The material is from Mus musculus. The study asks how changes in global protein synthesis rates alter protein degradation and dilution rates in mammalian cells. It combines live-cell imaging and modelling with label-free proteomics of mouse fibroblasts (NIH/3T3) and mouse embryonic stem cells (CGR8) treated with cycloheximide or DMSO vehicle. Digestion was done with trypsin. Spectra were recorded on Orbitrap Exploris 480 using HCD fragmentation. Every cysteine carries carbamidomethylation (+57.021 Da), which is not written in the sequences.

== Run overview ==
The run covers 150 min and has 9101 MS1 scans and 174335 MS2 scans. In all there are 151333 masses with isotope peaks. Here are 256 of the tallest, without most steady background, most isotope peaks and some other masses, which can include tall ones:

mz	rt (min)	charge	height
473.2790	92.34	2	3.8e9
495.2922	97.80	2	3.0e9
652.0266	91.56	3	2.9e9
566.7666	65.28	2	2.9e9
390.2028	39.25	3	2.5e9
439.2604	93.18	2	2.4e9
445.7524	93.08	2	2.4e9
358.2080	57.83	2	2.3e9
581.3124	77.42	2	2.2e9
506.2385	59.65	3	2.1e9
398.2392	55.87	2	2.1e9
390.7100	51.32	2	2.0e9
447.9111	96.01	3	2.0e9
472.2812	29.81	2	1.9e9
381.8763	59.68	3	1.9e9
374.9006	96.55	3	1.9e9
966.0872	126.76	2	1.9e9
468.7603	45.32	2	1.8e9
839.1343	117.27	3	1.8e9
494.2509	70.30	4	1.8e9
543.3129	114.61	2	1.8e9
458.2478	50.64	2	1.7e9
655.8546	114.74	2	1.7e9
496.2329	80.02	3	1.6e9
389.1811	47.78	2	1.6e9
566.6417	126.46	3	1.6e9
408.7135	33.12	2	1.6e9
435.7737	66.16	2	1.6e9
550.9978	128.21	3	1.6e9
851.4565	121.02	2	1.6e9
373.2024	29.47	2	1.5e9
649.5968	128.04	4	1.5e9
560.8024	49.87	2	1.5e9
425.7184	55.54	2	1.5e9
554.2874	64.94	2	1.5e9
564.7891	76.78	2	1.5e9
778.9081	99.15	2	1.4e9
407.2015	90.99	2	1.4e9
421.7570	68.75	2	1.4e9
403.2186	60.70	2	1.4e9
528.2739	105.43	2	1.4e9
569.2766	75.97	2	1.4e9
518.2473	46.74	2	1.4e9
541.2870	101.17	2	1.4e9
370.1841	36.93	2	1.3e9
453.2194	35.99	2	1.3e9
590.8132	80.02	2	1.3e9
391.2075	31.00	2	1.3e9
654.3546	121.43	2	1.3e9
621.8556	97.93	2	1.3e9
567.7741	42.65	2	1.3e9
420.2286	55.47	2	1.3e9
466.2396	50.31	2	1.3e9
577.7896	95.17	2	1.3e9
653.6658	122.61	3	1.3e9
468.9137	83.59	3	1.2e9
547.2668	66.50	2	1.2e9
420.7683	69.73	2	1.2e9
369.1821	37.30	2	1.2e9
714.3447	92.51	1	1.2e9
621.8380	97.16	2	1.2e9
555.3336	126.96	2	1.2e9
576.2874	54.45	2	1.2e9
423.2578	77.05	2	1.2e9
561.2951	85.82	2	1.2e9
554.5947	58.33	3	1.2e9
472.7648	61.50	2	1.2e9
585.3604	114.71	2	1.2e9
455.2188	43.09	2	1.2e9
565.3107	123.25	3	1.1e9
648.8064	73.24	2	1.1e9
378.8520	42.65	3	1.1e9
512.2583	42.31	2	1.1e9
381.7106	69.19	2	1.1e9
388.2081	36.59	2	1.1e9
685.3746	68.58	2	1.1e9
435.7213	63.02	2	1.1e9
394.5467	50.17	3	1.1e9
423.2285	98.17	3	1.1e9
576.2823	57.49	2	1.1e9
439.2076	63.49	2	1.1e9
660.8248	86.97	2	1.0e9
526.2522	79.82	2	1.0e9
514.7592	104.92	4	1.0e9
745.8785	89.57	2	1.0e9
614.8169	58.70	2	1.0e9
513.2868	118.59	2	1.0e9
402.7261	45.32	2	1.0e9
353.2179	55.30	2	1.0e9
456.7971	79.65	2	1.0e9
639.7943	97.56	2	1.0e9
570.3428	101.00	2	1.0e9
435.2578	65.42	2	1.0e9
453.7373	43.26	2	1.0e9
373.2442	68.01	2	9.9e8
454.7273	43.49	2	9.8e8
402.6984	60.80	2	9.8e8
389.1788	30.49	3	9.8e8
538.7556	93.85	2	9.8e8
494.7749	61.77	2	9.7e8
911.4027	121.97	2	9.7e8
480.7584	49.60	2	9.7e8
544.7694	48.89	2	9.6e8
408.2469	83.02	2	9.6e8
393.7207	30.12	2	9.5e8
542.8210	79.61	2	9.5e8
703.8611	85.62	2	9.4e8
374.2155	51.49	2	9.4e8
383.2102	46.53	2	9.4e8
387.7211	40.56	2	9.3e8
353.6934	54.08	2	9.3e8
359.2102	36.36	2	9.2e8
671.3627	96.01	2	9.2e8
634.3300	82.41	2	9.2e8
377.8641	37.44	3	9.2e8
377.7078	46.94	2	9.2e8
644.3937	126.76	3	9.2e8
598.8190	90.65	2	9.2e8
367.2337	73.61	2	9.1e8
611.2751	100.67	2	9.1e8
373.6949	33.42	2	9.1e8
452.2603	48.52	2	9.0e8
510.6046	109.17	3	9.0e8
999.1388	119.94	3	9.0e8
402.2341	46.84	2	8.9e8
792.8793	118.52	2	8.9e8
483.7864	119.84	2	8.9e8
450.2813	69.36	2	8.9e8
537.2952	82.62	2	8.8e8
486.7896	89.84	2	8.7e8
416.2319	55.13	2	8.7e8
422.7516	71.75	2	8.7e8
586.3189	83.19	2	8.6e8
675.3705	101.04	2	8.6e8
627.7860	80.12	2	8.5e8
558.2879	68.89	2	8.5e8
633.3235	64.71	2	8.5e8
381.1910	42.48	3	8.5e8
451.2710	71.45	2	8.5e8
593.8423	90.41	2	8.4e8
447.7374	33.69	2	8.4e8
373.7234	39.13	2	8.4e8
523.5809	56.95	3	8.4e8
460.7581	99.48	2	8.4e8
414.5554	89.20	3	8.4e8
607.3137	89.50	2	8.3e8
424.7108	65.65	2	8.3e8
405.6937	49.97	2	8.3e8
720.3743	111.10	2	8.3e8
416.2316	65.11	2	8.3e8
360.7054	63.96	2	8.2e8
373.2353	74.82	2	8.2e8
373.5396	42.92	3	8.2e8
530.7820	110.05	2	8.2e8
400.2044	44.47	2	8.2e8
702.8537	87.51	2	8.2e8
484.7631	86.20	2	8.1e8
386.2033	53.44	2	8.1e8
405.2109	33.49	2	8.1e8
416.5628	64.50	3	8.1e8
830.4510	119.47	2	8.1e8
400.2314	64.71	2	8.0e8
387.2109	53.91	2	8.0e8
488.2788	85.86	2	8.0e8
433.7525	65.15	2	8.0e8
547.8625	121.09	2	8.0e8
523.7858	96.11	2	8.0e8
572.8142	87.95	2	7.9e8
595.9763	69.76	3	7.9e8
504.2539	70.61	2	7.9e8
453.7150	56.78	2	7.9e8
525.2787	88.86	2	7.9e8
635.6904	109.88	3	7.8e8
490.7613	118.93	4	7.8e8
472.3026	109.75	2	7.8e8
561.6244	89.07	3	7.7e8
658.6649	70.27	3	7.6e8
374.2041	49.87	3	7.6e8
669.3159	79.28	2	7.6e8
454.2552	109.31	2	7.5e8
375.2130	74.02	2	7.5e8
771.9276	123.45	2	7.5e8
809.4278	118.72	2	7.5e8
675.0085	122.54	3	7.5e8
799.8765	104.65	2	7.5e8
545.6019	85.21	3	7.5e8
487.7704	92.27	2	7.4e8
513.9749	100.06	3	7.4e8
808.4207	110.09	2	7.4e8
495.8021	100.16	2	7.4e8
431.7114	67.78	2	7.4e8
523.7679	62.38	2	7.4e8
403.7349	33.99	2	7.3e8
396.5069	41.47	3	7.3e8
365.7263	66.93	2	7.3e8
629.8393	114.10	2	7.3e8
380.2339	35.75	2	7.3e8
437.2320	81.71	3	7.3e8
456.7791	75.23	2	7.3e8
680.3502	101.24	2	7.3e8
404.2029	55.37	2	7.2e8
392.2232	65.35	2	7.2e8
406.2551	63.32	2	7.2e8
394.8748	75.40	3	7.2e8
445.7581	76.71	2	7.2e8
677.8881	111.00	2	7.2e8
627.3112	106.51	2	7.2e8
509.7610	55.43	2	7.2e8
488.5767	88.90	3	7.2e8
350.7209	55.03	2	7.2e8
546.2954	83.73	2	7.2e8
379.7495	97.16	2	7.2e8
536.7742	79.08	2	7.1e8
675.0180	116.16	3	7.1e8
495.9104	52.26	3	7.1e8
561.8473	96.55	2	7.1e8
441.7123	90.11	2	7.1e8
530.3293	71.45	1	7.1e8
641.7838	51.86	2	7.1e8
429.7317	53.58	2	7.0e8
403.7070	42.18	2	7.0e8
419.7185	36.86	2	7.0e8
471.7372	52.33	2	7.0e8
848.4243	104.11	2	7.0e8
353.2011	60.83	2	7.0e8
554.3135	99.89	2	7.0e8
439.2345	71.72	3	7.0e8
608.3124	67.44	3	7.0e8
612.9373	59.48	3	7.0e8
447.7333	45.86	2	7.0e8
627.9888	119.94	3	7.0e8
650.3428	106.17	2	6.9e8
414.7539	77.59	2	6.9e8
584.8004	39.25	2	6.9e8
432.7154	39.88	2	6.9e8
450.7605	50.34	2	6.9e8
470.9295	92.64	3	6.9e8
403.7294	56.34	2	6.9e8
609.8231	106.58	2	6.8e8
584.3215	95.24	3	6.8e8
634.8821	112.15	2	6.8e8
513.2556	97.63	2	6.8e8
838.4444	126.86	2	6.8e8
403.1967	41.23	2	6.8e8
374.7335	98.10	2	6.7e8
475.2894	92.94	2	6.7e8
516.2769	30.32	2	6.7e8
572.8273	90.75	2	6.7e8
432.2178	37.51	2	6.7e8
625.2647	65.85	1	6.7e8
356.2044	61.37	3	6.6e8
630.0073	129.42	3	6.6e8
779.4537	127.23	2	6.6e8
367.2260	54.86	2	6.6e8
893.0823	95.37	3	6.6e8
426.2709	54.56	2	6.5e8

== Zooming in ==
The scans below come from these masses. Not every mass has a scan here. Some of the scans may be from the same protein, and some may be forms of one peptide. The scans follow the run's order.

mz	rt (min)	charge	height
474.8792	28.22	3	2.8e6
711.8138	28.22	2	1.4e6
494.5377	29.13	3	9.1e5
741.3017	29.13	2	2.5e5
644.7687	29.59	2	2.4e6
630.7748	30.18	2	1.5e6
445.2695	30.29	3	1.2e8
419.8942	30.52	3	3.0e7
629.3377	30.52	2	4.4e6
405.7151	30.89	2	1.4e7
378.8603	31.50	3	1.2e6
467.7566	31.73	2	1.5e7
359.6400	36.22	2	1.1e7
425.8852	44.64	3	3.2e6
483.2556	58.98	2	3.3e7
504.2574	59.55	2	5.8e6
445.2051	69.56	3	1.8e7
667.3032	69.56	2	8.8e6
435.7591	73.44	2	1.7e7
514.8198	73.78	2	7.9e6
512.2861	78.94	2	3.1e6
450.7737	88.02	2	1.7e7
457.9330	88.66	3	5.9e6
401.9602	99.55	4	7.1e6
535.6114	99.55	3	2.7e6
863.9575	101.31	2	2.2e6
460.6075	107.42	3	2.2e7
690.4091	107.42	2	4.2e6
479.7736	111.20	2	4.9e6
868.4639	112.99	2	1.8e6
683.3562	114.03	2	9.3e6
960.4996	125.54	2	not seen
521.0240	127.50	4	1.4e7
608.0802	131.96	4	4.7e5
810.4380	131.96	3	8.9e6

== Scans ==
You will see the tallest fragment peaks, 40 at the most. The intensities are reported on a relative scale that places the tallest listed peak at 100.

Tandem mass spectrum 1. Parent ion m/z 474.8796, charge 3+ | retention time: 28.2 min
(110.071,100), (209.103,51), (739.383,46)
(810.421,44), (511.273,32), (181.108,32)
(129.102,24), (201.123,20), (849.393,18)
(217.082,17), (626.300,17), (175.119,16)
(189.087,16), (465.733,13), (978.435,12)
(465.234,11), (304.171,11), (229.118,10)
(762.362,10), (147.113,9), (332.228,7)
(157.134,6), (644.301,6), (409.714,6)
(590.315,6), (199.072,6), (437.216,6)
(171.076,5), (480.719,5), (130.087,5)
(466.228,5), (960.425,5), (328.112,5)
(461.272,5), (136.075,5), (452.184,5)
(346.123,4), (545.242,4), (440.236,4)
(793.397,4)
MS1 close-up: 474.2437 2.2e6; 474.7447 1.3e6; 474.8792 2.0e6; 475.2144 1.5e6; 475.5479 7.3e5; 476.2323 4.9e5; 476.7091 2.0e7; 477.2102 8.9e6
Fragment annotation: {"y1-H2O": 129.102, "y1-NH3": 130.087, "y1": 147.113, "a2": 201.123, "b2": 229.118, "y3": 332.228, "y4": 461.272, "y9-H2O++": 480.719, "y10-H2O++": 545.242, "y5": 590.315, "y7": 762.362, "y8": 849.393, "y9-H2O": 960.425, "y9": 978.435}
Interpretation: VESEESGDEEGKK, probability 0.99
Source protein: Protein phosphatase 1 regulatory subunit 7 (Ppp1r7, Q3UM45)
Another precursor seems to contribute: HALDAHQR/2 at m/z 474.24, with y1 175.119, b2 209.103, b4 437.216, y3 440.236, y4 511.273, y5 626.300, y6 739.383, y7 810.421

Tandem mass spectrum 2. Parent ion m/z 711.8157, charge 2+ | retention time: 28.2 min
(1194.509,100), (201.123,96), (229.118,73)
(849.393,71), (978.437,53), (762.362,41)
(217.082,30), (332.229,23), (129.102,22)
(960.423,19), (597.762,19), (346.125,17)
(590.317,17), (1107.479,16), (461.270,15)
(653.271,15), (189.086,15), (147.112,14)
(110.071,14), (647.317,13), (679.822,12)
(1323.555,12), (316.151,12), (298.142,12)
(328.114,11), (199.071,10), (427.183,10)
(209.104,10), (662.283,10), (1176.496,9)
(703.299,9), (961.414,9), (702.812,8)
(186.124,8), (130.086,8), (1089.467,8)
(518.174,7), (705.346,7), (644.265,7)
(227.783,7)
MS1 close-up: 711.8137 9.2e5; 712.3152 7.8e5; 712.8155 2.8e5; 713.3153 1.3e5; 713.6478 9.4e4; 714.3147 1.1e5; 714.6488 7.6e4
The same neutral mass as scan 1, at another charge and at about the same time. Shared peaks include that scan's b2, y1, y3, y4, y5, y7, y8 and y9.
Fragment annotation: {"y1-H2O": 129.102, "y1-NH3": 130.086, "y1": 147.112, "internal GK": 186.124, "internal ES-CO": 189.086, "internal ES-H2O": 199.071, "a2": 201.123, "internal ES": 217.082, "b2": 229.118, "b3-H2O": 298.142, "b3": 316.151, "internal ESE-H2O": 328.114, "y3": 332.229, "internal ESE": 346.125, "b4-H2O": 427.183, "y4": 461.270, "y5": 590.317, "y11++": 597.762, "y12-H2O++": 653.271, "y12++": 662.283, "p-H2O++": 702.812, "p-NH3++": 703.299, "y6": 705.346, "y7": 762.362, "y8": 849.393, "y9-H2O": 960.423, "y9-NH3": 961.414, "y9": 978.437, "y10-H2O": 1089.467, "y10": 1107.479, "y11-H2O": 1176.496, "y11": 1194.509, "y12": 1323.555}
Interpretation: VESEESGDEEGKK, probability 0.99
Source protein: Protein phosphatase 1 regulatory subunit 7 (Ppp1r7, Q3UM45)

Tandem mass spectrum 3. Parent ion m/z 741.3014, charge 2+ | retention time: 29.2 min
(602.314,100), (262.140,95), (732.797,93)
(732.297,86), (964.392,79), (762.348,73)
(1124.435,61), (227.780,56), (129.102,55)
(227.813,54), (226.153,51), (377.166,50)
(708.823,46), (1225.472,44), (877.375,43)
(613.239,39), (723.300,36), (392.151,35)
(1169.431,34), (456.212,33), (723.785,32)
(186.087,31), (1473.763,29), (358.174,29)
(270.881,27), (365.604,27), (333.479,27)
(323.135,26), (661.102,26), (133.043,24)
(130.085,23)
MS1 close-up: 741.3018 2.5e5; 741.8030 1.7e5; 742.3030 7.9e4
Fragment annotation: {"y1-H2O": 129.102, "y1-NH3": 130.085, "immonium C(cam)": 133.043, "b2": 186.087, "internal PK": 226.153, "y2": 262.140, "b4": 358.174, "y3": 377.166, "internal PKDD": 456.212, "y5": 602.314, "y10++": 613.239, "p-H2O++": 732.297, "p-NH3++": 732.797, "y6": 762.348, "y7": 877.375, "y8": 964.392, "y9": 1124.435, "y10": 1225.472}
Interpretation: QGATCSDCPKDDK, probability 0.99
Source protein: Glioma pathogenesis-related protein 1 (Glipr1, Q9CWG1)

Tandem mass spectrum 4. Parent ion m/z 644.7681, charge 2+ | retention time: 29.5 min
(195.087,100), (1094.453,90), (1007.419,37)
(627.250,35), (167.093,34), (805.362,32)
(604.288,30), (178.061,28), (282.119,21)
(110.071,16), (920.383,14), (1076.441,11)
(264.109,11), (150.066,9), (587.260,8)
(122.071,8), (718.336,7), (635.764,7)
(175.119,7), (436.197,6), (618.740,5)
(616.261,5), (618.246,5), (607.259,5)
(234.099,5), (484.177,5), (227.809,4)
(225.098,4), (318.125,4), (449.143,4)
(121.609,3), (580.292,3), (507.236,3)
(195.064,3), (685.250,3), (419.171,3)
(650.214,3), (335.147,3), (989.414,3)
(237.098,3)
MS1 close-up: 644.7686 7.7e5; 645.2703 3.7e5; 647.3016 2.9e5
Fragment annotation: {"immonium H": 110.071, "a2": 167.093, "y1": 175.119, "b2": 195.087, "internal HS": 225.098, "b3-H2O": 264.109, "b3": 282.119, "y2-NH3": 318.125, "y2": 335.147, "y3-NH3": 419.171, "y3": 436.197, "b5": 484.177, "y4": 507.236, "y5-NH3": 587.260, "y5": 604.288, "y11-H2O++": 607.259, "y11++": 616.261, "p-H2O++": 635.764, "b7": 685.250, "y6": 718.336, "y7": 805.362, "y8": 920.383, "y9-H2O": 989.414, "y9": 1007.419, "y10-H2O": 1076.441, "y10": 1094.453}
Interpretation: GHSSDSNPATCR, probability 0.99
Source protein: RRP12-like protein (Rrp12, Q6P5B0)

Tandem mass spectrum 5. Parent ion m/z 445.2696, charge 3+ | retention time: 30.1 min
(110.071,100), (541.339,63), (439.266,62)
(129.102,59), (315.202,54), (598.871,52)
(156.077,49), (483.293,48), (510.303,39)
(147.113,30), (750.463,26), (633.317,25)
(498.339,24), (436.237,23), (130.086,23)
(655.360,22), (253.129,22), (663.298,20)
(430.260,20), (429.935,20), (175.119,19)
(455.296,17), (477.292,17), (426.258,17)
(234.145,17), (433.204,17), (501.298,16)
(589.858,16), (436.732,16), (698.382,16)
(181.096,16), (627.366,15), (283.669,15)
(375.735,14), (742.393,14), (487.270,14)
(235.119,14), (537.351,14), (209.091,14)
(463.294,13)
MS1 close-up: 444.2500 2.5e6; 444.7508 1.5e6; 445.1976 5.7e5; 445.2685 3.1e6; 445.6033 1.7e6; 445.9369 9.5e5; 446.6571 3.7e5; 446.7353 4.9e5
Fragment annotation: {"y1-NH3": 130.086, "y1": 147.113, "y7++": 375.735, "y8++": 426.258, "p-H2O+++": 439.266, "b5": 483.293, "y7": 750.463}
Interpretation: LVAQATSGAKFLK, probability 0.50; or PSPRVPGKLSPAK, probability 0.05; or something else, probability 0.45
More than one peptide fits the precursor and some of the fragments.
Source protein: Spermatogenesis-associated protein 20 (Spata20, Q80YT5), if the peptide is right

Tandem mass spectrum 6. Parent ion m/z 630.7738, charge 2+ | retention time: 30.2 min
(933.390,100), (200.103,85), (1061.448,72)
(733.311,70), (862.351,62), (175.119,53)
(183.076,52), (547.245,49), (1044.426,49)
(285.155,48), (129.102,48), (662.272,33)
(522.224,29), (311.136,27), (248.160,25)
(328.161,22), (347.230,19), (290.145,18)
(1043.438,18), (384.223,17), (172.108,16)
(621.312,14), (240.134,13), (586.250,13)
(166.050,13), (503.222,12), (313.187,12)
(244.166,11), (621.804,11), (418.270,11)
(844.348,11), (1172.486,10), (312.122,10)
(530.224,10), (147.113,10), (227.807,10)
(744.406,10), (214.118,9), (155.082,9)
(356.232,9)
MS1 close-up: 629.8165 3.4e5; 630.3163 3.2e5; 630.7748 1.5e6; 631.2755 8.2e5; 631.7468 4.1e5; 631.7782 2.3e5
Fragment annotation: {"a2": 172.108, "y1": 175.119, "b2-NH3": 183.076, "b2": 200.103, "y2": 290.145, "b3-NH3": 311.136, "b3": 328.161, "y9-H2O++": 522.224, "y4-NH3": 530.224, "y4": 547.245, "y10-H2O++": 586.250, "y5": 662.272, "y6": 733.311, "y7-H2O": 844.348, "y7": 862.351, "y8": 933.390, "y9-H2O": 1043.438, "y9-NH3": 1044.426, "y9": 1061.448, "y10-NH3": 1172.486}
Interpretation: AQQAEADQEDR, probability 0.99
Source protein: Alanine--tRNA ligase, mitochondrial (Aars2, Q14CH7)

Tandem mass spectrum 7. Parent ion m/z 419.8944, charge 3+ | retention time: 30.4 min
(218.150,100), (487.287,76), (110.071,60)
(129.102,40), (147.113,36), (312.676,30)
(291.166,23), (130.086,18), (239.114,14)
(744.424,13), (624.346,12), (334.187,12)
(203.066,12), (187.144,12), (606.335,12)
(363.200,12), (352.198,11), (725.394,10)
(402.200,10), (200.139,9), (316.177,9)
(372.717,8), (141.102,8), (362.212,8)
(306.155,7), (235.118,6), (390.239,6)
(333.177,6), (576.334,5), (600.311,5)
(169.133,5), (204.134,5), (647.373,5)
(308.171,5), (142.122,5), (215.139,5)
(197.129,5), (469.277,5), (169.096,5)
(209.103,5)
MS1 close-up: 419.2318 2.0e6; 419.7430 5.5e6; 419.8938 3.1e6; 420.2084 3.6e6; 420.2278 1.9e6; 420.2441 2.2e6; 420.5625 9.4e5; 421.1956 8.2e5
Fragment annotation: {"immonium H": 110.071, "y1-H2O": 129.102, "y1-NH3": 130.086, "a2": 141.102, "y1": 147.113, "b2": 169.096, "y2-H2O": 200.139, "internal AH": 209.103, "y2": 218.150, "internal HP": 235.118, "b6++": 306.155, "y8++": 372.717, "y5-H2O": 487.287, "y6": 576.334, "y7": 647.373, "y8": 744.424}
Interpretation: APAHHPAAVSTAK, probability 0.99
Source protein: RRP12-like protein (Rrp12, Q6P5B0)
Another precursor seems to contribute: ITHPVSGK/2 at m/z 419.74, with y2 204.134, b2 215.139, y3 291.166, b3 352.198, y6 624.346, y7 725.394

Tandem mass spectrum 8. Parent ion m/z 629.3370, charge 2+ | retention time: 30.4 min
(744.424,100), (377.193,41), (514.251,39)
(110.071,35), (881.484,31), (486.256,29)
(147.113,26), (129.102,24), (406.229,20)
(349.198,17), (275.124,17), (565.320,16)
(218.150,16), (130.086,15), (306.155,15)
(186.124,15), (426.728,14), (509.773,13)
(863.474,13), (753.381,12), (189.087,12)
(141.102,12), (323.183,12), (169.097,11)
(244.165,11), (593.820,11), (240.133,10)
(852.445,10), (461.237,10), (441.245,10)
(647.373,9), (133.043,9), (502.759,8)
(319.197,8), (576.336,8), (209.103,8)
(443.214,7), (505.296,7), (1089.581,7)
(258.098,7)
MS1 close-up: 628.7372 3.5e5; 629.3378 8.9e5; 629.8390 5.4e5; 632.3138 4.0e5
Same neutral mass as scan 7, in a different charge state and at about the same time. Recurring here: that scan's b2, b6++, y1, y2, y6, y7 and y8.
Fragment annotation: {"immonium H": 110.071, "y1-H2O": 129.102, "y1-NH3": 130.086, "a2": 141.102, "y1": 147.113, "b2": 169.097, "internal ST": 189.087, "internal AH": 209.103, "y2": 218.150, "b3": 240.133, "internal HH": 275.124, "b6++": 306.155, "y3": 319.197, "a4": 349.198, "b4": 377.193, "y4": 406.229, "b9++": 426.728, "y9++": 441.245, "internal PAHH": 443.214, "b10-H2O++": 461.237, "a5": 486.256, "y5": 505.296, "y10++": 509.773, "b5": 514.251, "y6": 576.336, "y12++": 593.820, "y7": 647.373, "y8": 744.424, "b8": 753.381, "b9": 852.445, "y9-H2O": 863.474, "y9": 881.484, "y11": 1089.581}
Interpretation: APAHHPAAVSTAK, probability 0.99
Source protein: RRP12-like protein (Rrp12, Q6P5B0)

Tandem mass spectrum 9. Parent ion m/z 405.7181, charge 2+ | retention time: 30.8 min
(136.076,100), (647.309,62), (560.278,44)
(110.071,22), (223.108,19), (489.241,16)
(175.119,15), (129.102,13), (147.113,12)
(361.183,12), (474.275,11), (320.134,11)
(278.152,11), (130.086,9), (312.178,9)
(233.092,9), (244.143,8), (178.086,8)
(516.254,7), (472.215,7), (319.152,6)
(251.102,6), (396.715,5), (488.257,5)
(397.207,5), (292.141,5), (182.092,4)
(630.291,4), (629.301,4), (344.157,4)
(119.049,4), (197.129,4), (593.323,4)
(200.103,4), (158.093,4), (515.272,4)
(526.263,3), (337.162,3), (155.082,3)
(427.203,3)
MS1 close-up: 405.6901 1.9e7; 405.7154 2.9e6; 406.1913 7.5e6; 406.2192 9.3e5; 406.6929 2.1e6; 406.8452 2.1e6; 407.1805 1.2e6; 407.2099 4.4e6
Fragment annotation: {"immonium H": 110.071, "y1-H2O": 129.102, "y1-NH3": 130.086, "y1": 147.113, "b2-H2O": 182.092, "b2": 200.103, "y2": 278.152, "b3-H2O": 319.152, "b3-NH3": 320.134, "b3": 337.162, "p-H2O++": 396.715, "p-NH3++": 397.207, "y4": 474.275, "b5-H2O": 515.272, "b5-NH3": 516.254}
Interpretation: QAHPVMK, probability 0.98
Source protein: RRP12-like protein (Rrp12, Q6P5B0)
Another precursor seems to contribute: YSAQGER/2 at m/z 405.69, with y1 175.119, b2 251.102, y3 361.183, y4 489.241, y5 560.278, y6 647.309

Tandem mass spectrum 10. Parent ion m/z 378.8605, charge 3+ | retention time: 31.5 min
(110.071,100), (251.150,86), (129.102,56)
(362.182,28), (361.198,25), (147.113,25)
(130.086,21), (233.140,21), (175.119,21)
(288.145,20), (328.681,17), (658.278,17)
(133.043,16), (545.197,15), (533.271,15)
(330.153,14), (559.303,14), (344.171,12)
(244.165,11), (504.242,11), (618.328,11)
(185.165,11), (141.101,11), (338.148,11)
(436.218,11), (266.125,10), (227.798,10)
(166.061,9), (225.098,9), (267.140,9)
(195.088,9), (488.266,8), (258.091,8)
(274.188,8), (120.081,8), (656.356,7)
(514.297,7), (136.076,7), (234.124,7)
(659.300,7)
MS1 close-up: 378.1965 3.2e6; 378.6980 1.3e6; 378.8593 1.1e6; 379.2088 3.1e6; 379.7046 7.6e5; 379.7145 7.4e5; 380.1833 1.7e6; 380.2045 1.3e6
Fragment annotation: none
Interpretation: no peptide assigned

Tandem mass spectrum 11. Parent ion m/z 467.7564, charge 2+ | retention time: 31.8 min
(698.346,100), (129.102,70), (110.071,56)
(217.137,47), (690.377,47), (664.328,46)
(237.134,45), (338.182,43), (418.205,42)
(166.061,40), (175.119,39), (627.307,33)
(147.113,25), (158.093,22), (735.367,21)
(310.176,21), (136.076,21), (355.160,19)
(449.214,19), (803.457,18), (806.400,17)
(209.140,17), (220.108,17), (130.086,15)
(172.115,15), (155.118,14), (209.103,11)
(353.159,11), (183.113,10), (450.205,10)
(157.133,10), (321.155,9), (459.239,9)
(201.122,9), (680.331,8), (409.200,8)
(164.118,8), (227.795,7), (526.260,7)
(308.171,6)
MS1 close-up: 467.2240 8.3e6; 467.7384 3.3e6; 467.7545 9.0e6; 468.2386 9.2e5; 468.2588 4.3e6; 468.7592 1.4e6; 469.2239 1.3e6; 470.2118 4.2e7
Fragment annotation: {"y1-H2O": 129.102, "y1-NH3": 130.086, "immonium Y": 136.076, "y1": 147.113, "b2-NH3": 183.113, "y2": 310.176, "p-NH3++": 459.239, "y6": 664.328, "y7": 735.367, "y8": 806.400}
Interpretation: KAAPGAEYK, probability 0.90
Source protein: RRP12-like protein (Rrp12, Q6P5B0)
Another precursor seems to contribute: VHATSTYR/2 at m/z 467.74, with y1 175.119, b2 237.134, b3 308.171, y2 338.182, y4 526.260, y5 627.307, y6 698.346

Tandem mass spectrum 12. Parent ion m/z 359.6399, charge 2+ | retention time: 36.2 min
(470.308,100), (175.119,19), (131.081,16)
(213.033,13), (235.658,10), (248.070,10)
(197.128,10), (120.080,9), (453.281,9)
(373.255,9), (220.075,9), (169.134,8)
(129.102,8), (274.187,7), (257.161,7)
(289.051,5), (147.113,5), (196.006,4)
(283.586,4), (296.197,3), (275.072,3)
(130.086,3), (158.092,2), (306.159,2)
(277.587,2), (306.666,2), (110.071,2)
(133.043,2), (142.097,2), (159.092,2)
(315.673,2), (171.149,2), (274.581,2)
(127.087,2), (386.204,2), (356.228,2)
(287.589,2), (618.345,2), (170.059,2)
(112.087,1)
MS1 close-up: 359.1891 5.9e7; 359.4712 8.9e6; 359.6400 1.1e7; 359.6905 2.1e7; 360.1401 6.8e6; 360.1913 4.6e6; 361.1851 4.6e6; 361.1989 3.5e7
Fragment annotation: none
Interpretation: none found

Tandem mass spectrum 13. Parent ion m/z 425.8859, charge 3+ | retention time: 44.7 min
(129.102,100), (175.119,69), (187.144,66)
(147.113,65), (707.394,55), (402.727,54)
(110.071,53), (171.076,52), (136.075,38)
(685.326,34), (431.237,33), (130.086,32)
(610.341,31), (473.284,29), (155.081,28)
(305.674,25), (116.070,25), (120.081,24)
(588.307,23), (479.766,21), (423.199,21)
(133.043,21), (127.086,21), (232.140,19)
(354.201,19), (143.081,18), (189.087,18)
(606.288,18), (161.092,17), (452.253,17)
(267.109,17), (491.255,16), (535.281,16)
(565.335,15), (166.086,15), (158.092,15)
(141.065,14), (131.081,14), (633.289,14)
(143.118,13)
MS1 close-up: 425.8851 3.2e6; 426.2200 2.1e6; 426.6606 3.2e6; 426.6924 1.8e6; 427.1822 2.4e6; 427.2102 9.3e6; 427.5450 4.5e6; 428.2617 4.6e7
Fragment annotation: {"immonium H": 110.071, "internal PG-CO": 127.086, "internal AA": 143.081, "internal PG": 155.081, "y1-NH3": 158.092, "a2": 161.092, "b2-H2O": 171.076, "y1": 175.119, "b2": 189.087, "y6++": 305.674, "y7++": 354.201, "y8++": 402.727, "y9++": 431.237, "y5": 473.284, "y10++": 479.766, "y11-H2O++": 535.281, "y6": 610.341, "y7": 707.394}
Interpretation: STEPGPPHGAAVR, probability 0.99
Source protein: Alanine--tRNA ligase, mitochondrial (Aars2, Q14CH7)

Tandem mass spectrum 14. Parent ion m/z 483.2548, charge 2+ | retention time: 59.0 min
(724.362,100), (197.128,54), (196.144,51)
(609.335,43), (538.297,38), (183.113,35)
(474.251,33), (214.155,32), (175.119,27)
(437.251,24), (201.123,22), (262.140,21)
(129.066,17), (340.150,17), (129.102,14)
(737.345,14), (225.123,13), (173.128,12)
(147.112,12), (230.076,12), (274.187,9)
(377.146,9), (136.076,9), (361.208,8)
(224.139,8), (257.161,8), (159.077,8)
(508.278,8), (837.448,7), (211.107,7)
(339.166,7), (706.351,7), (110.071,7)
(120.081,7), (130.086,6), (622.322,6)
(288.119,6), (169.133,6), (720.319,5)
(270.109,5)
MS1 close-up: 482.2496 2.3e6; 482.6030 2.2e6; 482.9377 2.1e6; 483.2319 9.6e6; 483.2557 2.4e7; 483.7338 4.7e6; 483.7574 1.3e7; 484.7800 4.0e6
Fragment annotation: {"immonium Y": 136.076, "y1": 175.119, "a2": 214.155, "b2-H2O": 224.139, "b2-NH3": 225.123, "y2-NH3": 257.161, "internal DAT-H2O": 270.109, "y2": 274.187, "internal DAT": 288.119, "b3-H2O": 339.166, "b3-NH3": 340.150, "y3": 437.251, "p-H2O++": 474.251, "y4": 538.297, "y5": 609.335, "y6-H2O": 706.351, "y6": 724.362, "y7": 837.448}
Interpretation: QIDATYVR, probability 0.99
Source protein: Protein phosphatase 1 regulatory subunit 7 (Ppp1r7, Q3UM45)

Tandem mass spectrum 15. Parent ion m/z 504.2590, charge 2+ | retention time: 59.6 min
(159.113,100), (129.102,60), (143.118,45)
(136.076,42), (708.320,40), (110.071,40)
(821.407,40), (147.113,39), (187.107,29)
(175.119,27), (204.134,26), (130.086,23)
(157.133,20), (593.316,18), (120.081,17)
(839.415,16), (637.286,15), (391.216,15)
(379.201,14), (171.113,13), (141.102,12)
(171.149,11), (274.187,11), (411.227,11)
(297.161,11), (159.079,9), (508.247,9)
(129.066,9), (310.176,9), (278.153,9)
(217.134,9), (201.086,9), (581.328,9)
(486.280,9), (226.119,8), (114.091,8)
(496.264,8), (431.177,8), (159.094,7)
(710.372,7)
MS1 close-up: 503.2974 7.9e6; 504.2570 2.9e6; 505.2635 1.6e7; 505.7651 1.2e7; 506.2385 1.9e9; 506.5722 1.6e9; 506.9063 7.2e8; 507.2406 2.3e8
Fragment annotation: {"y1-H2O": 129.102, "y1-NH3": 130.086, "y1": 147.113, "a2": 159.113, "b2": 187.107, "y2": 278.153, "y3": 379.201, "internal AEET": 431.177, "y4": 508.247, "y5": 637.286, "y6": 708.320, "y7": 821.407}
Interpretation: SVIAEETMK, probability 0.99
Source protein: Solute carrier organic anion transporter family member 2A1 (Slco2a1, Q9EPT5)

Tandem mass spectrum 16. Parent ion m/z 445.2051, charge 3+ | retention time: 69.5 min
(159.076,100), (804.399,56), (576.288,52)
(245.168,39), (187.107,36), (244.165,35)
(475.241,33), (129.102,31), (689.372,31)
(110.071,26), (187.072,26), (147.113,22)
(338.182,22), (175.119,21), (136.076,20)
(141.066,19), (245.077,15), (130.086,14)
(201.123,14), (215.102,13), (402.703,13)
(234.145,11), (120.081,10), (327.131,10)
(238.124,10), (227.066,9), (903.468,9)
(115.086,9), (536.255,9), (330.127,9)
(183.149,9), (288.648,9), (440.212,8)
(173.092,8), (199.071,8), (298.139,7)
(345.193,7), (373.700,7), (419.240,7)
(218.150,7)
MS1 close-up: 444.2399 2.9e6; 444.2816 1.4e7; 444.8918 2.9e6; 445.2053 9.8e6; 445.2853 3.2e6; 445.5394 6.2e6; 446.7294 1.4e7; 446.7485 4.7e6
Fragment annotation: {"immonium H": 110.071, "immonium Y": 136.076, "a2": 159.076, "y1": 175.119, "b2": 187.072, "internal DV-CO": 187.107, "internal DV": 215.102, "internal ED-H2O": 227.066, "y3++": 238.124, "internal ED": 245.077, "y4++": 288.648, "internal DVD": 330.127, "y2": 338.182, "y5++": 345.193, "y6++": 402.703, "y3": 475.241, "y4": 576.288, "y5": 689.372, "y6": 804.399, "y7": 903.468}
Interpretation: DAEDVDLTHYR, probability 0.99
Source protein: Protein phosphatase 1 regulatory subunit 7 (Ppp1r7, Q3UM45)

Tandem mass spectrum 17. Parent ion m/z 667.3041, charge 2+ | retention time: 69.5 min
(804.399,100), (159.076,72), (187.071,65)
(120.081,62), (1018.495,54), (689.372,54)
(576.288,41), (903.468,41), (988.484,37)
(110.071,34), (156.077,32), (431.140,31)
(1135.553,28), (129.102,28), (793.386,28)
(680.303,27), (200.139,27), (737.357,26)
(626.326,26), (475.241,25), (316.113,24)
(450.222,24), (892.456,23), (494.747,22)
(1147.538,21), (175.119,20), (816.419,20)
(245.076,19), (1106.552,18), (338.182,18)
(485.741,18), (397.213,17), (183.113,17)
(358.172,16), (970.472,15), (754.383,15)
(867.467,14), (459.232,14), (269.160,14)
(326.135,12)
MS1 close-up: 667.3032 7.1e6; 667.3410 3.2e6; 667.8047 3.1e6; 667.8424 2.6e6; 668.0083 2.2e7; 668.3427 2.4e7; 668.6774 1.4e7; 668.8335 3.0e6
The same neutral mass as scan 16, at another charge and at about the same time. Shared peaks include that scan's b2, y1, y2, y3, y4, y5, y6 and y7.
Fragment annotation: {"immonium H": 110.071, "a2": 159.076, "y1": 175.119, "b2": 187.071, "internal ED": 245.076, "b3": 316.113, "y2": 338.182, "b4": 431.140, "y3": 475.241, "y4": 576.288, "y5": 689.372, "y6": 804.399, "y7": 903.468, "y8": 1018.495, "y9": 1147.538}
Interpretation: DAEDVDLTHYR, probability 0.99
Source protein: Protein phosphatase 1 regulatory subunit 7 (Ppp1r7, Q3UM45)
Another precursor seems to contribute: QVDVVITCTGNK/2 at m/z 667.34, with y6 680.303, y7 793.386, y8 892.456, y10 1106.552

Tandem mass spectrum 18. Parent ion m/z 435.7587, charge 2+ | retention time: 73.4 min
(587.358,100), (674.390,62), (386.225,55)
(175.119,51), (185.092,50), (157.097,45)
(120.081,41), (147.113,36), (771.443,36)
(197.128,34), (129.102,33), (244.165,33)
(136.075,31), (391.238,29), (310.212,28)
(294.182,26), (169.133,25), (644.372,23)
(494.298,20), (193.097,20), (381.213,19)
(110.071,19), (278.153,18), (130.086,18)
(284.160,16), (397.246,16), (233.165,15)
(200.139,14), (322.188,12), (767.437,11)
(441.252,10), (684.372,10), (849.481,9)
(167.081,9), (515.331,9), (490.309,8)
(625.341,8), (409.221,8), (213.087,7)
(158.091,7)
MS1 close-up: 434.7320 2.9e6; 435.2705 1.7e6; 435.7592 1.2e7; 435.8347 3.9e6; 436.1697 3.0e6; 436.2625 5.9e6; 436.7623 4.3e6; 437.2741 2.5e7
Fragment annotation: {"y1-H2O": 129.102, "y1-NH3": 130.086, "y1": 147.113, "internal PS-CO": 157.097, "internal PS-H2O": 167.081, "a2": 169.133, "internal PS": 185.092, "b2": 197.128, "y2": 278.153, "b3": 284.160, "y5++": 294.182, "internal PVL": 310.212, "b4": 381.213, "y7++": 386.225, "y3": 391.238, "internal SPVL": 397.246, "internal PVLM": 441.252, "y4": 490.309, "internal PSPVL": 494.298, "y5": 587.358, "internal PSPVLM": 625.341, "y6": 674.390, "y7": 771.443}
Interpretation: VPSPVLMK, probability 0.99
Source protein: RRP12-like protein (Rrp12, Q6P5B0)

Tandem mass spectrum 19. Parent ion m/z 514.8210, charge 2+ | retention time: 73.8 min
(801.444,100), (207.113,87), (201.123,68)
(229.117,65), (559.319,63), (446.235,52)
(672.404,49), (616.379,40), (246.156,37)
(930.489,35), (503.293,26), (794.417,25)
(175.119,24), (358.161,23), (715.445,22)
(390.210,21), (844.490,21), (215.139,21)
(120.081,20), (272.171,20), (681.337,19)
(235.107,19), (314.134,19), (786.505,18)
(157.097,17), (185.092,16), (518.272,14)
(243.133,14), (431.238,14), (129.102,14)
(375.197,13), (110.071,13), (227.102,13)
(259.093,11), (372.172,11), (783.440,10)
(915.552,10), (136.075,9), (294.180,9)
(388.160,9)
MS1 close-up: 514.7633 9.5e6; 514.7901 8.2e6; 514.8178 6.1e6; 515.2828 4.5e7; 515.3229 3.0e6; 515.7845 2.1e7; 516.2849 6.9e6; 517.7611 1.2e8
Fragment annotation: {"y1-H2O": 129.102, "a2": 215.139, "b2": 243.133, "y7": 786.505, "y8": 915.552}
Interpretation: IEGLEVLKK, probability 0.90
Source protein: Protein phosphatase 1 regulatory subunit 7 (Ppp1r7, Q3UM45)
Another precursor seems to contribute: SPEVLLGSAR/2 at m/z 514.79, with y1 175.119, b2 185.092, y2 246.156, b3 314.134, y4 390.210, y5 503.293, y6 616.379, y7 715.445, y8 844.490

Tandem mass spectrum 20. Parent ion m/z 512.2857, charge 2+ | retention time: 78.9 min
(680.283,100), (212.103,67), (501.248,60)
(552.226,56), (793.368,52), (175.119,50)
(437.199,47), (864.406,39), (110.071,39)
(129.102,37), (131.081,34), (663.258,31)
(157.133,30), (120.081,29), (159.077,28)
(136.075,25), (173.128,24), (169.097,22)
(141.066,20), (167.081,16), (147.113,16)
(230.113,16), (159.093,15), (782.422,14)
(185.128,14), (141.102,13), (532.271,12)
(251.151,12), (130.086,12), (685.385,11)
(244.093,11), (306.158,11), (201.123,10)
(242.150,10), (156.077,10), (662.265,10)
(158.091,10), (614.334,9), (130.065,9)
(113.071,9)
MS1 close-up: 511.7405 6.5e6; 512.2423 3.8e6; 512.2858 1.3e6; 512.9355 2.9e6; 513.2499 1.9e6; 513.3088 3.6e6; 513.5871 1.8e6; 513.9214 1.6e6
Fragment annotation: {"y1-H2O": 129.102, "y1-NH3": 130.086, "y1": 147.113, "b3": 242.150, "y4": 501.248, "y5": 614.334, "y7": 782.422}
Interpretation: GAIPALPPCK, probability 0.90
Source protein: Mitochondrial-processing peptidase subunit beta (Pmpcb, Q9CXT8)
Another precursor seems to contribute: ASALQDMMR/2 at m/z 511.74, with b2 159.077, y1 175.119, b3 230.113, y2 306.158, y3 437.199, y4 552.226, y5 680.283, y6 793.368, y7 864.406

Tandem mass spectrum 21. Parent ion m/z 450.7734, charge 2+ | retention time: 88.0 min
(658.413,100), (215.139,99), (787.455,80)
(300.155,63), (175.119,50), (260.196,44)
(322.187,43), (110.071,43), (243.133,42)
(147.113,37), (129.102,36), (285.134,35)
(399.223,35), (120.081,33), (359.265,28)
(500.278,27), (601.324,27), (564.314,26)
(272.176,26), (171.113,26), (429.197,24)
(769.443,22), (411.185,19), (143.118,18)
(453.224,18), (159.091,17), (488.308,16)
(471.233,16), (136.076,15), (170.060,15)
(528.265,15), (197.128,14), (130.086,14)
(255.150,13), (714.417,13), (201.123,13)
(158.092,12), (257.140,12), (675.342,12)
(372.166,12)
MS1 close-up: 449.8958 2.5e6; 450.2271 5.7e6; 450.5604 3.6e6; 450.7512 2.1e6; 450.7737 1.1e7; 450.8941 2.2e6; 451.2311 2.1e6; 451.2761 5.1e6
Against scan 19, this peptide measures about 128.10 Da lighter. The peaks in common include scan 19's b2. Shifted by that mass: that scan's y7 to 658.413 (y6 here), y8 to 787.455 (y7 here).
Fragment annotation: {"y1-H2O": 129.102, "y1-NH3": 130.086, "internal GL-CO": 143.118, "y1": 147.113, "internal GL": 171.113, "a2": 215.139, "b2": 243.133, "y2": 260.196, "b3": 300.155, "y3": 359.265, "internal GLEV": 399.223, "internal EGLE": 429.197, "y4": 488.308, "y6": 658.413, "y7-H2O": 769.443, "y7": 787.455}
Interpretation: IEGLEVLK, probability 0.99
Source protein: Protein phosphatase 1 regulatory subunit 7 (Ppp1r7, Q3UM45)

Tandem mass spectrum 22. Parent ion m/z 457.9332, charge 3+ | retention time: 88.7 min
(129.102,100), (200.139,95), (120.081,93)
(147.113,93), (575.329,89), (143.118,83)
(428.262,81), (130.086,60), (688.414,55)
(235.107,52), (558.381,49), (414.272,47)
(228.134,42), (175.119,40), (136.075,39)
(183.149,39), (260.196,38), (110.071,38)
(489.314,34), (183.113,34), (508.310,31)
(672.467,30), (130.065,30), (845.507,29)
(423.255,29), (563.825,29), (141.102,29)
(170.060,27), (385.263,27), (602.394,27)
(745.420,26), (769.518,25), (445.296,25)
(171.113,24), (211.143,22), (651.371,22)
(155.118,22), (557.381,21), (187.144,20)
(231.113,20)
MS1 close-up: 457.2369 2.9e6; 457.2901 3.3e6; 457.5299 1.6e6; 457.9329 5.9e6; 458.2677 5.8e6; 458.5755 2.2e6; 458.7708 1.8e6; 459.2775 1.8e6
Fragment annotation: {"y1-H2O": 129.102, "y1-NH3": 130.086, "y1": 147.113, "a2": 200.139, "b2": 228.134, "y2": 260.196, "y7++": 423.255, "y9++": 508.310, "y10-H2O++": 563.825, "y7": 845.507}
Interpretation: NIEGIDKLTQLK, probability 0.99
Source protein: Protein phosphatase 1 regulatory subunit 7 (Ppp1r7, Q3UM45)

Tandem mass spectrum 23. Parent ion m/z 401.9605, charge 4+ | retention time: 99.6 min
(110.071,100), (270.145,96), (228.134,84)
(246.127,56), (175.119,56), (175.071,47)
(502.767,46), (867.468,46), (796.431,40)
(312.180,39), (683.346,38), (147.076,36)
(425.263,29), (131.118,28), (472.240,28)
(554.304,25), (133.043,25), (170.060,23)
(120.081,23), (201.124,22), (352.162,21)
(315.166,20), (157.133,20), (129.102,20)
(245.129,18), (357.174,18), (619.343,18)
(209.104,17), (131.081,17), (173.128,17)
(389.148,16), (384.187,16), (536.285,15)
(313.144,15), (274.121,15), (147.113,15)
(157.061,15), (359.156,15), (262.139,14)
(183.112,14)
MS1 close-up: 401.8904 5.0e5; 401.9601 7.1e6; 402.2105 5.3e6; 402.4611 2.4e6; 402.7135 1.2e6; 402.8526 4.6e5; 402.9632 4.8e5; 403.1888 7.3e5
Fragment annotation: {"immonium H": 110.071, "immonium C(cam)": 133.043, "y1": 175.119, "internal HA": 209.104, "a2": 246.127, "b2": 274.121, "y2": 312.180, "internal DVH": 352.162, "internal CLD": 389.148, "y3": 425.263, "y8++": 502.767, "y4": 554.304, "y5": 683.346, "y6": 796.431, "y7": 867.468}
Interpretation: LCLDVHALEELHR, probability 0.99
Source protein: Alanine--tRNA ligase, mitochondrial (Aars2, Q14CH7)

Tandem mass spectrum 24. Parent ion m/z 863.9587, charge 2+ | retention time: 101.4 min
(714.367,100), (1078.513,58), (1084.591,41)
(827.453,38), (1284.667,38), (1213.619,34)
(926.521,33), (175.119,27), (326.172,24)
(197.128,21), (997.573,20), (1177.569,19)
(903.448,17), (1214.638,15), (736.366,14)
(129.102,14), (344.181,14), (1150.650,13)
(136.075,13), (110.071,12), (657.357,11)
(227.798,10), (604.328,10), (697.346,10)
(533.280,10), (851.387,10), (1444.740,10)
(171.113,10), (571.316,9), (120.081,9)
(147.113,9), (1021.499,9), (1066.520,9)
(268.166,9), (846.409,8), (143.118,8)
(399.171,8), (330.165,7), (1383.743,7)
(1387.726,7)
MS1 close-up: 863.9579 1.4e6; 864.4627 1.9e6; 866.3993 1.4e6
Fragment annotation: {"internal VA-CO": 143.118, "internal VA": 171.113, "y1": 175.119, "b2-H2O": 197.128, "b3-H2O": 326.172, "internal TEV": 330.165, "b3": 344.181, "y5-NH3": 697.346, "y5": 714.367, "y6": 827.453, "y7": 926.521, "y9": 1084.591, "y10": 1213.619, "y11": 1284.667, "y12": 1383.743}
Interpretation: LTEVAESAVIPQWQR, probability 0.99
Source protein: Alanine--tRNA ligase, mitochondrial (Aars2, Q14CH7)

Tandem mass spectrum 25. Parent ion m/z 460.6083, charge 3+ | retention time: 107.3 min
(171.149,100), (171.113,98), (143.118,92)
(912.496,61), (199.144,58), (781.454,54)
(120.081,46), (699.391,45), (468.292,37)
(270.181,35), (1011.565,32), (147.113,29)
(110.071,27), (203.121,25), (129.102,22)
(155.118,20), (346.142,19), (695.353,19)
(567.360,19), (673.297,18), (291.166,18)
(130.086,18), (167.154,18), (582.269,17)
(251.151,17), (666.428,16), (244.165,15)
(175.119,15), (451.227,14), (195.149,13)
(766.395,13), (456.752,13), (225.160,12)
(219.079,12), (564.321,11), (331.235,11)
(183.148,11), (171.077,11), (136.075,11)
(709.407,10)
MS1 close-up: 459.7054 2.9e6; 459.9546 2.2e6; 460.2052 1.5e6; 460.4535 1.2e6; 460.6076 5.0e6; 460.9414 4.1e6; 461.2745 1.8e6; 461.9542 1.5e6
Fragment annotation: {"immonium H": 110.071, "y1-H2O": 129.102, "y1-NH3": 130.086, "a2": 143.118, "y1": 147.113, "b2": 171.113, "internal VV-CO": 171.149, "internal VV": 199.144, "internal HL": 251.151, "b3": 270.181, "y3": 331.235, "internal VMD": 346.142, "internal DVVH": 451.227, "y8++": 456.752, "y4": 468.292, "y5": 567.360, "y6": 666.428, "y7": 781.454, "y8": 912.496, "y9": 1011.565}
Interpretation: VAVVVMDVVHLAK, probability 0.99
Source protein: RRP12-like protein (Rrp12, Q6P5B0)

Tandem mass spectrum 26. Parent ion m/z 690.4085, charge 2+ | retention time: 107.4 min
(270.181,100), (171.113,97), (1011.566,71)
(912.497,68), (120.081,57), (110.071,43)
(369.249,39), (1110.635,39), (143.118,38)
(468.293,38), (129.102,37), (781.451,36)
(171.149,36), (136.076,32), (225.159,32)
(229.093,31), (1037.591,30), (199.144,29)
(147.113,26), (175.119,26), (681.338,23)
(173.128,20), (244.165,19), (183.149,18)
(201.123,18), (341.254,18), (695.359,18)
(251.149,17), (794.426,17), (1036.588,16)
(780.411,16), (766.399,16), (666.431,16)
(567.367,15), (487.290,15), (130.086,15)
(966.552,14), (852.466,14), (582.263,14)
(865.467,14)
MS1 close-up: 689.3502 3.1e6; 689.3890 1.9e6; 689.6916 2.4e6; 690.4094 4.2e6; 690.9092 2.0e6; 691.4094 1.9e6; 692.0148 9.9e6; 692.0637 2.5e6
The same neutral mass as scan 25, at another charge and at about the same time. Shared peaks include scan 25's b2, b3, y1, y4, y6, y7, y8 and y9.
Fragment annotation: {"immonium H": 110.071, "y1-H2O": 129.102, "y1-NH3": 130.086, "a2": 143.118, "y1": 147.113, "b2": 171.113, "internal VV-CO": 171.149, "internal VV": 199.144, "y2-NH3": 201.123, "internal HL": 251.149, "b3": 270.181, "a4": 341.254, "b4": 369.249, "y4": 468.293, "y6": 666.431, "y7": 781.451, "y8": 912.497, "y9": 1011.566, "y10": 1110.635}
Interpretation: VAVVVMDVVHLAK, probability 0.99
Source protein: RRP12-like protein (Rrp12, Q6P5B0)

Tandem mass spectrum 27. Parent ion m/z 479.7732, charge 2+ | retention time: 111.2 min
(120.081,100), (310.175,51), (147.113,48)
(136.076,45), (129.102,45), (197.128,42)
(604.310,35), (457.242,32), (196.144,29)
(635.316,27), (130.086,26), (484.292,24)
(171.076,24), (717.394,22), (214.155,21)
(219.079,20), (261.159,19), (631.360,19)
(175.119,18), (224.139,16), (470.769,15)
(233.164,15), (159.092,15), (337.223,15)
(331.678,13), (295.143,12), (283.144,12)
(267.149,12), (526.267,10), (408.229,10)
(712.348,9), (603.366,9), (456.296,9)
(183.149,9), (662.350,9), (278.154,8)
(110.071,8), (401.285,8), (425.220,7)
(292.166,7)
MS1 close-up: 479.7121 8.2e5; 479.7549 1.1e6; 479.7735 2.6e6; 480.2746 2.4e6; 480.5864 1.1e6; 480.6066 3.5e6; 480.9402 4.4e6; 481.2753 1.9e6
Fragment annotation: {"immonium F": 120.081, "y1-H2O": 129.102, "y1-NH3": 130.086, "immonium Y": 136.076, "y1": 147.113, "a2": 214.155, "b2-H2O": 224.139, "internal LF-CO": 233.164, "internal LF": 261.159, "internal FF-CO": 267.149, "y2-H2O": 292.166, "internal FF": 295.143, "y2": 310.175, "b3-H2O": 337.223, "internal LFF": 408.229, "y3": 457.242, "p-H2O++": 470.769, "b4-H2O": 484.292, "y4": 604.310, "b5-H2O": 631.360, "y5": 717.394}
Interpretation: QLLFFYK, probability 0.99
Source protein: Ubiquitin-protein ligase E3C (Ube3c, Q80U95)

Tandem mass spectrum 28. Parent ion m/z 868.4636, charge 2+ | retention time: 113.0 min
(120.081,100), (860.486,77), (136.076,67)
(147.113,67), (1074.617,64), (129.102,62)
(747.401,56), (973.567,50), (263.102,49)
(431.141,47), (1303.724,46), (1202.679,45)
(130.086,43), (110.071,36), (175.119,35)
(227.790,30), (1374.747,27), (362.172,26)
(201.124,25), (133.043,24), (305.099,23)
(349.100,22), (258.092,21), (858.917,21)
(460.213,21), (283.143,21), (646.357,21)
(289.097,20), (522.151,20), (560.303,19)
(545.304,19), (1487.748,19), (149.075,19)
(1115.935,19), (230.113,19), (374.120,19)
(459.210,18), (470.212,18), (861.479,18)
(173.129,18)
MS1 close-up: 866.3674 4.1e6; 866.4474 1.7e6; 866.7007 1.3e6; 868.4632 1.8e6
Fragment annotation: {"immonium F": 120.081, "y1": 175.119, "internal TQ": 230.113, "b2": 263.102, "b3": 362.172, "y4": 545.304, "y5": 646.357, "y6": 747.401, "y7": 860.486, "y8": 973.567, "y9": 1074.617, "y10": 1202.679, "y11": 1303.724, "y12": 1374.747}
Interpretation: FDVATQTLLTTEQLR, probability 0.99
Source protein: Alanine--tRNA ligase, mitochondrial (Aars2, Q14CH7)

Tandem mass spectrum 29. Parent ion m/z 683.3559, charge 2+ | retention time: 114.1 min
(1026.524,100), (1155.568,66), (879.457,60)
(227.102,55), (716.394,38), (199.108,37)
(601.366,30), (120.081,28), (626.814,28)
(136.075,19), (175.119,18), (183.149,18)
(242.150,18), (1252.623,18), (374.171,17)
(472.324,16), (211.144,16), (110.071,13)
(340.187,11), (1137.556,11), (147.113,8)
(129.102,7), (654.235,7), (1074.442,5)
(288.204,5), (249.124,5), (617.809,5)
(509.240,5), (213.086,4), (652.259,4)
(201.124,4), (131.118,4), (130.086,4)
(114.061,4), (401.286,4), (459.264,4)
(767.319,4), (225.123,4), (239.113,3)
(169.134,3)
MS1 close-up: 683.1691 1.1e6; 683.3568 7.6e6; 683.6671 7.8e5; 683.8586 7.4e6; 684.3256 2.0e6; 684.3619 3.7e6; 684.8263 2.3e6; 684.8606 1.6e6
Fragment annotation: {"immonium F": 120.081, "immonium Y": 136.075, "y1": 175.119, "a2": 183.149, "internal PE-CO": 199.108, "b2": 211.144, "internal PE": 227.102, "y2": 288.204, "b3": 340.187, "internal PEF": 374.171, "y3": 401.286, "y4": 472.324, "y5": 601.366, "y10-H2O++": 617.809, "y10++": 626.814, "internal PEFYD": 652.259, "y6": 716.394, "y7": 879.457, "y8": 1026.524, "y9-H2O": 1137.556, "y9": 1155.568, "y10": 1252.623}
Interpretation: LPEFYDEALLR, probability 0.99
Source protein: Ubiquitin-protein ligase E3C (Ube3c, Q80U95)

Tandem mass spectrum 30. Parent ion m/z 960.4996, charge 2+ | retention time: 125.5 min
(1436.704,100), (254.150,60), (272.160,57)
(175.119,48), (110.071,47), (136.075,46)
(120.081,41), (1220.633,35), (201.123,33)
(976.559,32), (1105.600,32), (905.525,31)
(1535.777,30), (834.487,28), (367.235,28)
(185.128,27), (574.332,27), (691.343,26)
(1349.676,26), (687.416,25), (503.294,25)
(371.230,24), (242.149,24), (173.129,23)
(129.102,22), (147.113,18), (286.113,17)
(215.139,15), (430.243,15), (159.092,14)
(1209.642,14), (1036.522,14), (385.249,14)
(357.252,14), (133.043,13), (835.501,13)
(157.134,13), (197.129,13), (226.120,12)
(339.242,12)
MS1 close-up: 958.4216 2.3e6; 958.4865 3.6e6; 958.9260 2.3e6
Fragment annotation: {"immonium F": 120.081, "a2": 157.134, "internal SL-CO": 173.129, "y1": 175.119, "b2": 185.128, "internal SL": 201.123, "internal LQ": 242.149, "b3-H2O": 254.150, "b3": 272.160, "a4": 357.252, "b4-H2O": 367.235, "internal ASLV": 371.230, "b4": 385.249, "y4": 503.294, "y5": 574.332, "y6": 687.416, "y7": 834.487, "y8": 905.525, "y9": 976.559, "y10": 1105.600, "y11": 1220.633, "y12": 1349.676, "y13": 1436.704, "y14": 1535.777}
Interpretation: IASLVSEDEAAFLASLQR, probability 0.90
Source protein: Alanine--tRNA ligase, mitochondrial (Aars2, Q14CH7)

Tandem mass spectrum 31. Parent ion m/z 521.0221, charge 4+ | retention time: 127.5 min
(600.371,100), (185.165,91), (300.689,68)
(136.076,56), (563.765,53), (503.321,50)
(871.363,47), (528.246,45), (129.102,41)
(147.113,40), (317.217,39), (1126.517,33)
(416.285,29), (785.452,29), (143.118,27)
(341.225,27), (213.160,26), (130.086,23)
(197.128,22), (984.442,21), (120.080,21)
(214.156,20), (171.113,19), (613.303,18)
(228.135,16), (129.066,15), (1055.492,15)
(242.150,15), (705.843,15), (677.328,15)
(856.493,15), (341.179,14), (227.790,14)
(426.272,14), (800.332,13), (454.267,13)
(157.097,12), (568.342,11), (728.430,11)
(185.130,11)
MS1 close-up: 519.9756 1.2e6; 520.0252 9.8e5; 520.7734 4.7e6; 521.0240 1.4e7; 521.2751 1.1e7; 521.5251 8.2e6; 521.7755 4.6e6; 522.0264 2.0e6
Fragment annotation: none
Interpretation: none found

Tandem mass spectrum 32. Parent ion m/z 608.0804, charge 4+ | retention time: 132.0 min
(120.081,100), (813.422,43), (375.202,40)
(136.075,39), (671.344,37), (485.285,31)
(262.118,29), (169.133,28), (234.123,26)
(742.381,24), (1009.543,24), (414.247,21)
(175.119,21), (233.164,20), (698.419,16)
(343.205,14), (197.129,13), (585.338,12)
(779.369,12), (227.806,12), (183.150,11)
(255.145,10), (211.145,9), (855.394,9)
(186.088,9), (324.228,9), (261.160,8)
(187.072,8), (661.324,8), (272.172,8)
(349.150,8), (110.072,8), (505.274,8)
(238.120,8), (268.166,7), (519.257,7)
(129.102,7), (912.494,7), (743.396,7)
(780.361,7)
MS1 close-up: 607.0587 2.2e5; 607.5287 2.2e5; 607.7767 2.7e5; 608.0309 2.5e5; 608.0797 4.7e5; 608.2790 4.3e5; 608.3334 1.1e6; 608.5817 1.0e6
Fragment annotation: {"immonium F": 120.081, "immonium Y": 136.075, "internal PV-CO": 169.133, "y1": 175.119, "internal LP-CO": 183.150, "internal GQ": 186.088, "internal GE": 187.072, "internal PV": 197.129, "internal LP": 211.145, "internal FL-CO": 233.164, "a2": 234.123, "y2-NH3": 255.145, "internal FL": 261.160, "b2": 262.118, "internal PVA": 268.166, "y2": 272.172, "internal LPI": 324.228, "y3": 343.205, "internal YGQ": 349.150, "b3": 375.202, "y4": 414.247, "y5": 485.285, "y11++": 505.274, "b5": 585.338, "y7": 671.344, "b6": 698.419, "y8": 742.381, "y9": 813.422, "y10": 912.494, "y11": 1009.543}
Interpretation: NFLPILFNLYGQPVAAGEAAAPR, probability 0.99
Source protein: RRP12-like protein (Rrp12, Q6P5B0)

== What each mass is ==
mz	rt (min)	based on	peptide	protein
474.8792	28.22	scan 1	VESEESGDEEGKK	Ppp1r7
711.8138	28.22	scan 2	VESEESGDEEGKK	Ppp1r7
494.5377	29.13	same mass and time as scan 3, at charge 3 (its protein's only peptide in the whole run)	QGATCSDCPKDDK	Glipr1 (rests on one peptide)
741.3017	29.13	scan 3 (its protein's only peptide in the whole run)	QGATCSDCPKDDK	Glipr1 (rests on one peptide)
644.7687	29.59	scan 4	GHSSDSNPATCR	Rrp12
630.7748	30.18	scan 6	AQQAEADQEDR	Aars2
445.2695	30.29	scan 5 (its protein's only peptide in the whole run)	LVAQATSGAKFLK (only a guess)	Spata20, if the peptide is right (rests on one peptide)
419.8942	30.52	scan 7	APAHHPAAVSTAK	Rrp12
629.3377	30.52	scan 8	APAHHPAAVSTAK	Rrp12
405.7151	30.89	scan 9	QAHPVMK	Rrp12
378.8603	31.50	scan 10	unlabelled	-
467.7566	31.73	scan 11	KAAPGAEYK	Rrp12
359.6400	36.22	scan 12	unlabelled	-
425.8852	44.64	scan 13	STEPGPPHGAAVR	Aars2
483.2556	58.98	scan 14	QIDATYVR	Ppp1r7
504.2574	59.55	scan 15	SVIAEETMK	Slco2a1
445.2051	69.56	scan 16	DAEDVDLTHYR	Ppp1r7
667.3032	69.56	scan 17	DAEDVDLTHYR	Ppp1r7
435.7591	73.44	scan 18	VPSPVLMK	Rrp12
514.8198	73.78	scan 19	IEGLEVLKK	Ppp1r7
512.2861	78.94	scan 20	GAIPALPPCK	Pmpcb
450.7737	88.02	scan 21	IEGLEVLK	Ppp1r7
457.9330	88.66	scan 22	NIEGIDKLTQLK	Ppp1r7
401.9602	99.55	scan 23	LCLDVHALEELHR	Aars2
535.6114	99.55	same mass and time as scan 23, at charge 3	LCLDVHALEELHR	Aars2
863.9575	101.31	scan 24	LTEVAESAVIPQWQR	Aars2
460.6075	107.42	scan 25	VAVVVMDVVHLAK	Rrp12
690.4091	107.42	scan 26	VAVVVMDVVHLAK	Rrp12
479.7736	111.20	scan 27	QLLFFYK	Ube3c
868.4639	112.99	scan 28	FDVATQTLLTTEQLR	Aars2
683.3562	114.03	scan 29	LPEFYDEALLR	Ube3c
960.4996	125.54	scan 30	IASLVSEDEAAFLASLQR	Aars2
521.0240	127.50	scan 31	unlabelled	-
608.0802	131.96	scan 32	NFLPILFNLYGQPVAAGEAAAPR	Rrp12
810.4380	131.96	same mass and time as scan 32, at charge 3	NFLPILFNLYGQPVAAGEAAAPR	Rrp12

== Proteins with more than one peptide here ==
- Scans 1, 2, 14, 16, 17, 19, 21 and 22: 6 peptides of Protein phosphatase 1 regulatory subunit 7 (Ppp1r7, Q3UM45). These scans cover residues 22-34, 78-88, 92-100, 157-168 and 353-360 of its 361 residues.
- Scans 4, 7, 8, 9, 11, 18, 25, 26 and 32: 7 peptides of RRP12-like protein (Rrp12, Q6P5B0). These scans cover residues 21-32, 178-185, 275-287, 505-511, 689-711, 969-981 and 1223-1231 of its 1295 residues.
- Scans 6, 13, 23, 24, 28 and 30: 6 peptides of Alanine--tRNA ligase, mitochondrial (Aars2, Q14CH7). These scans cover residues 26-38, 392-409, 476-499, 659-673 and 822-836 of its 980 residues.
- Scans 27 and 29: 2 peptides of Ubiquitin-protein ligase E3C (Ube3c, Q80U95). These scans cover residues 100-106 and 1057-1067 of its 1083 residues.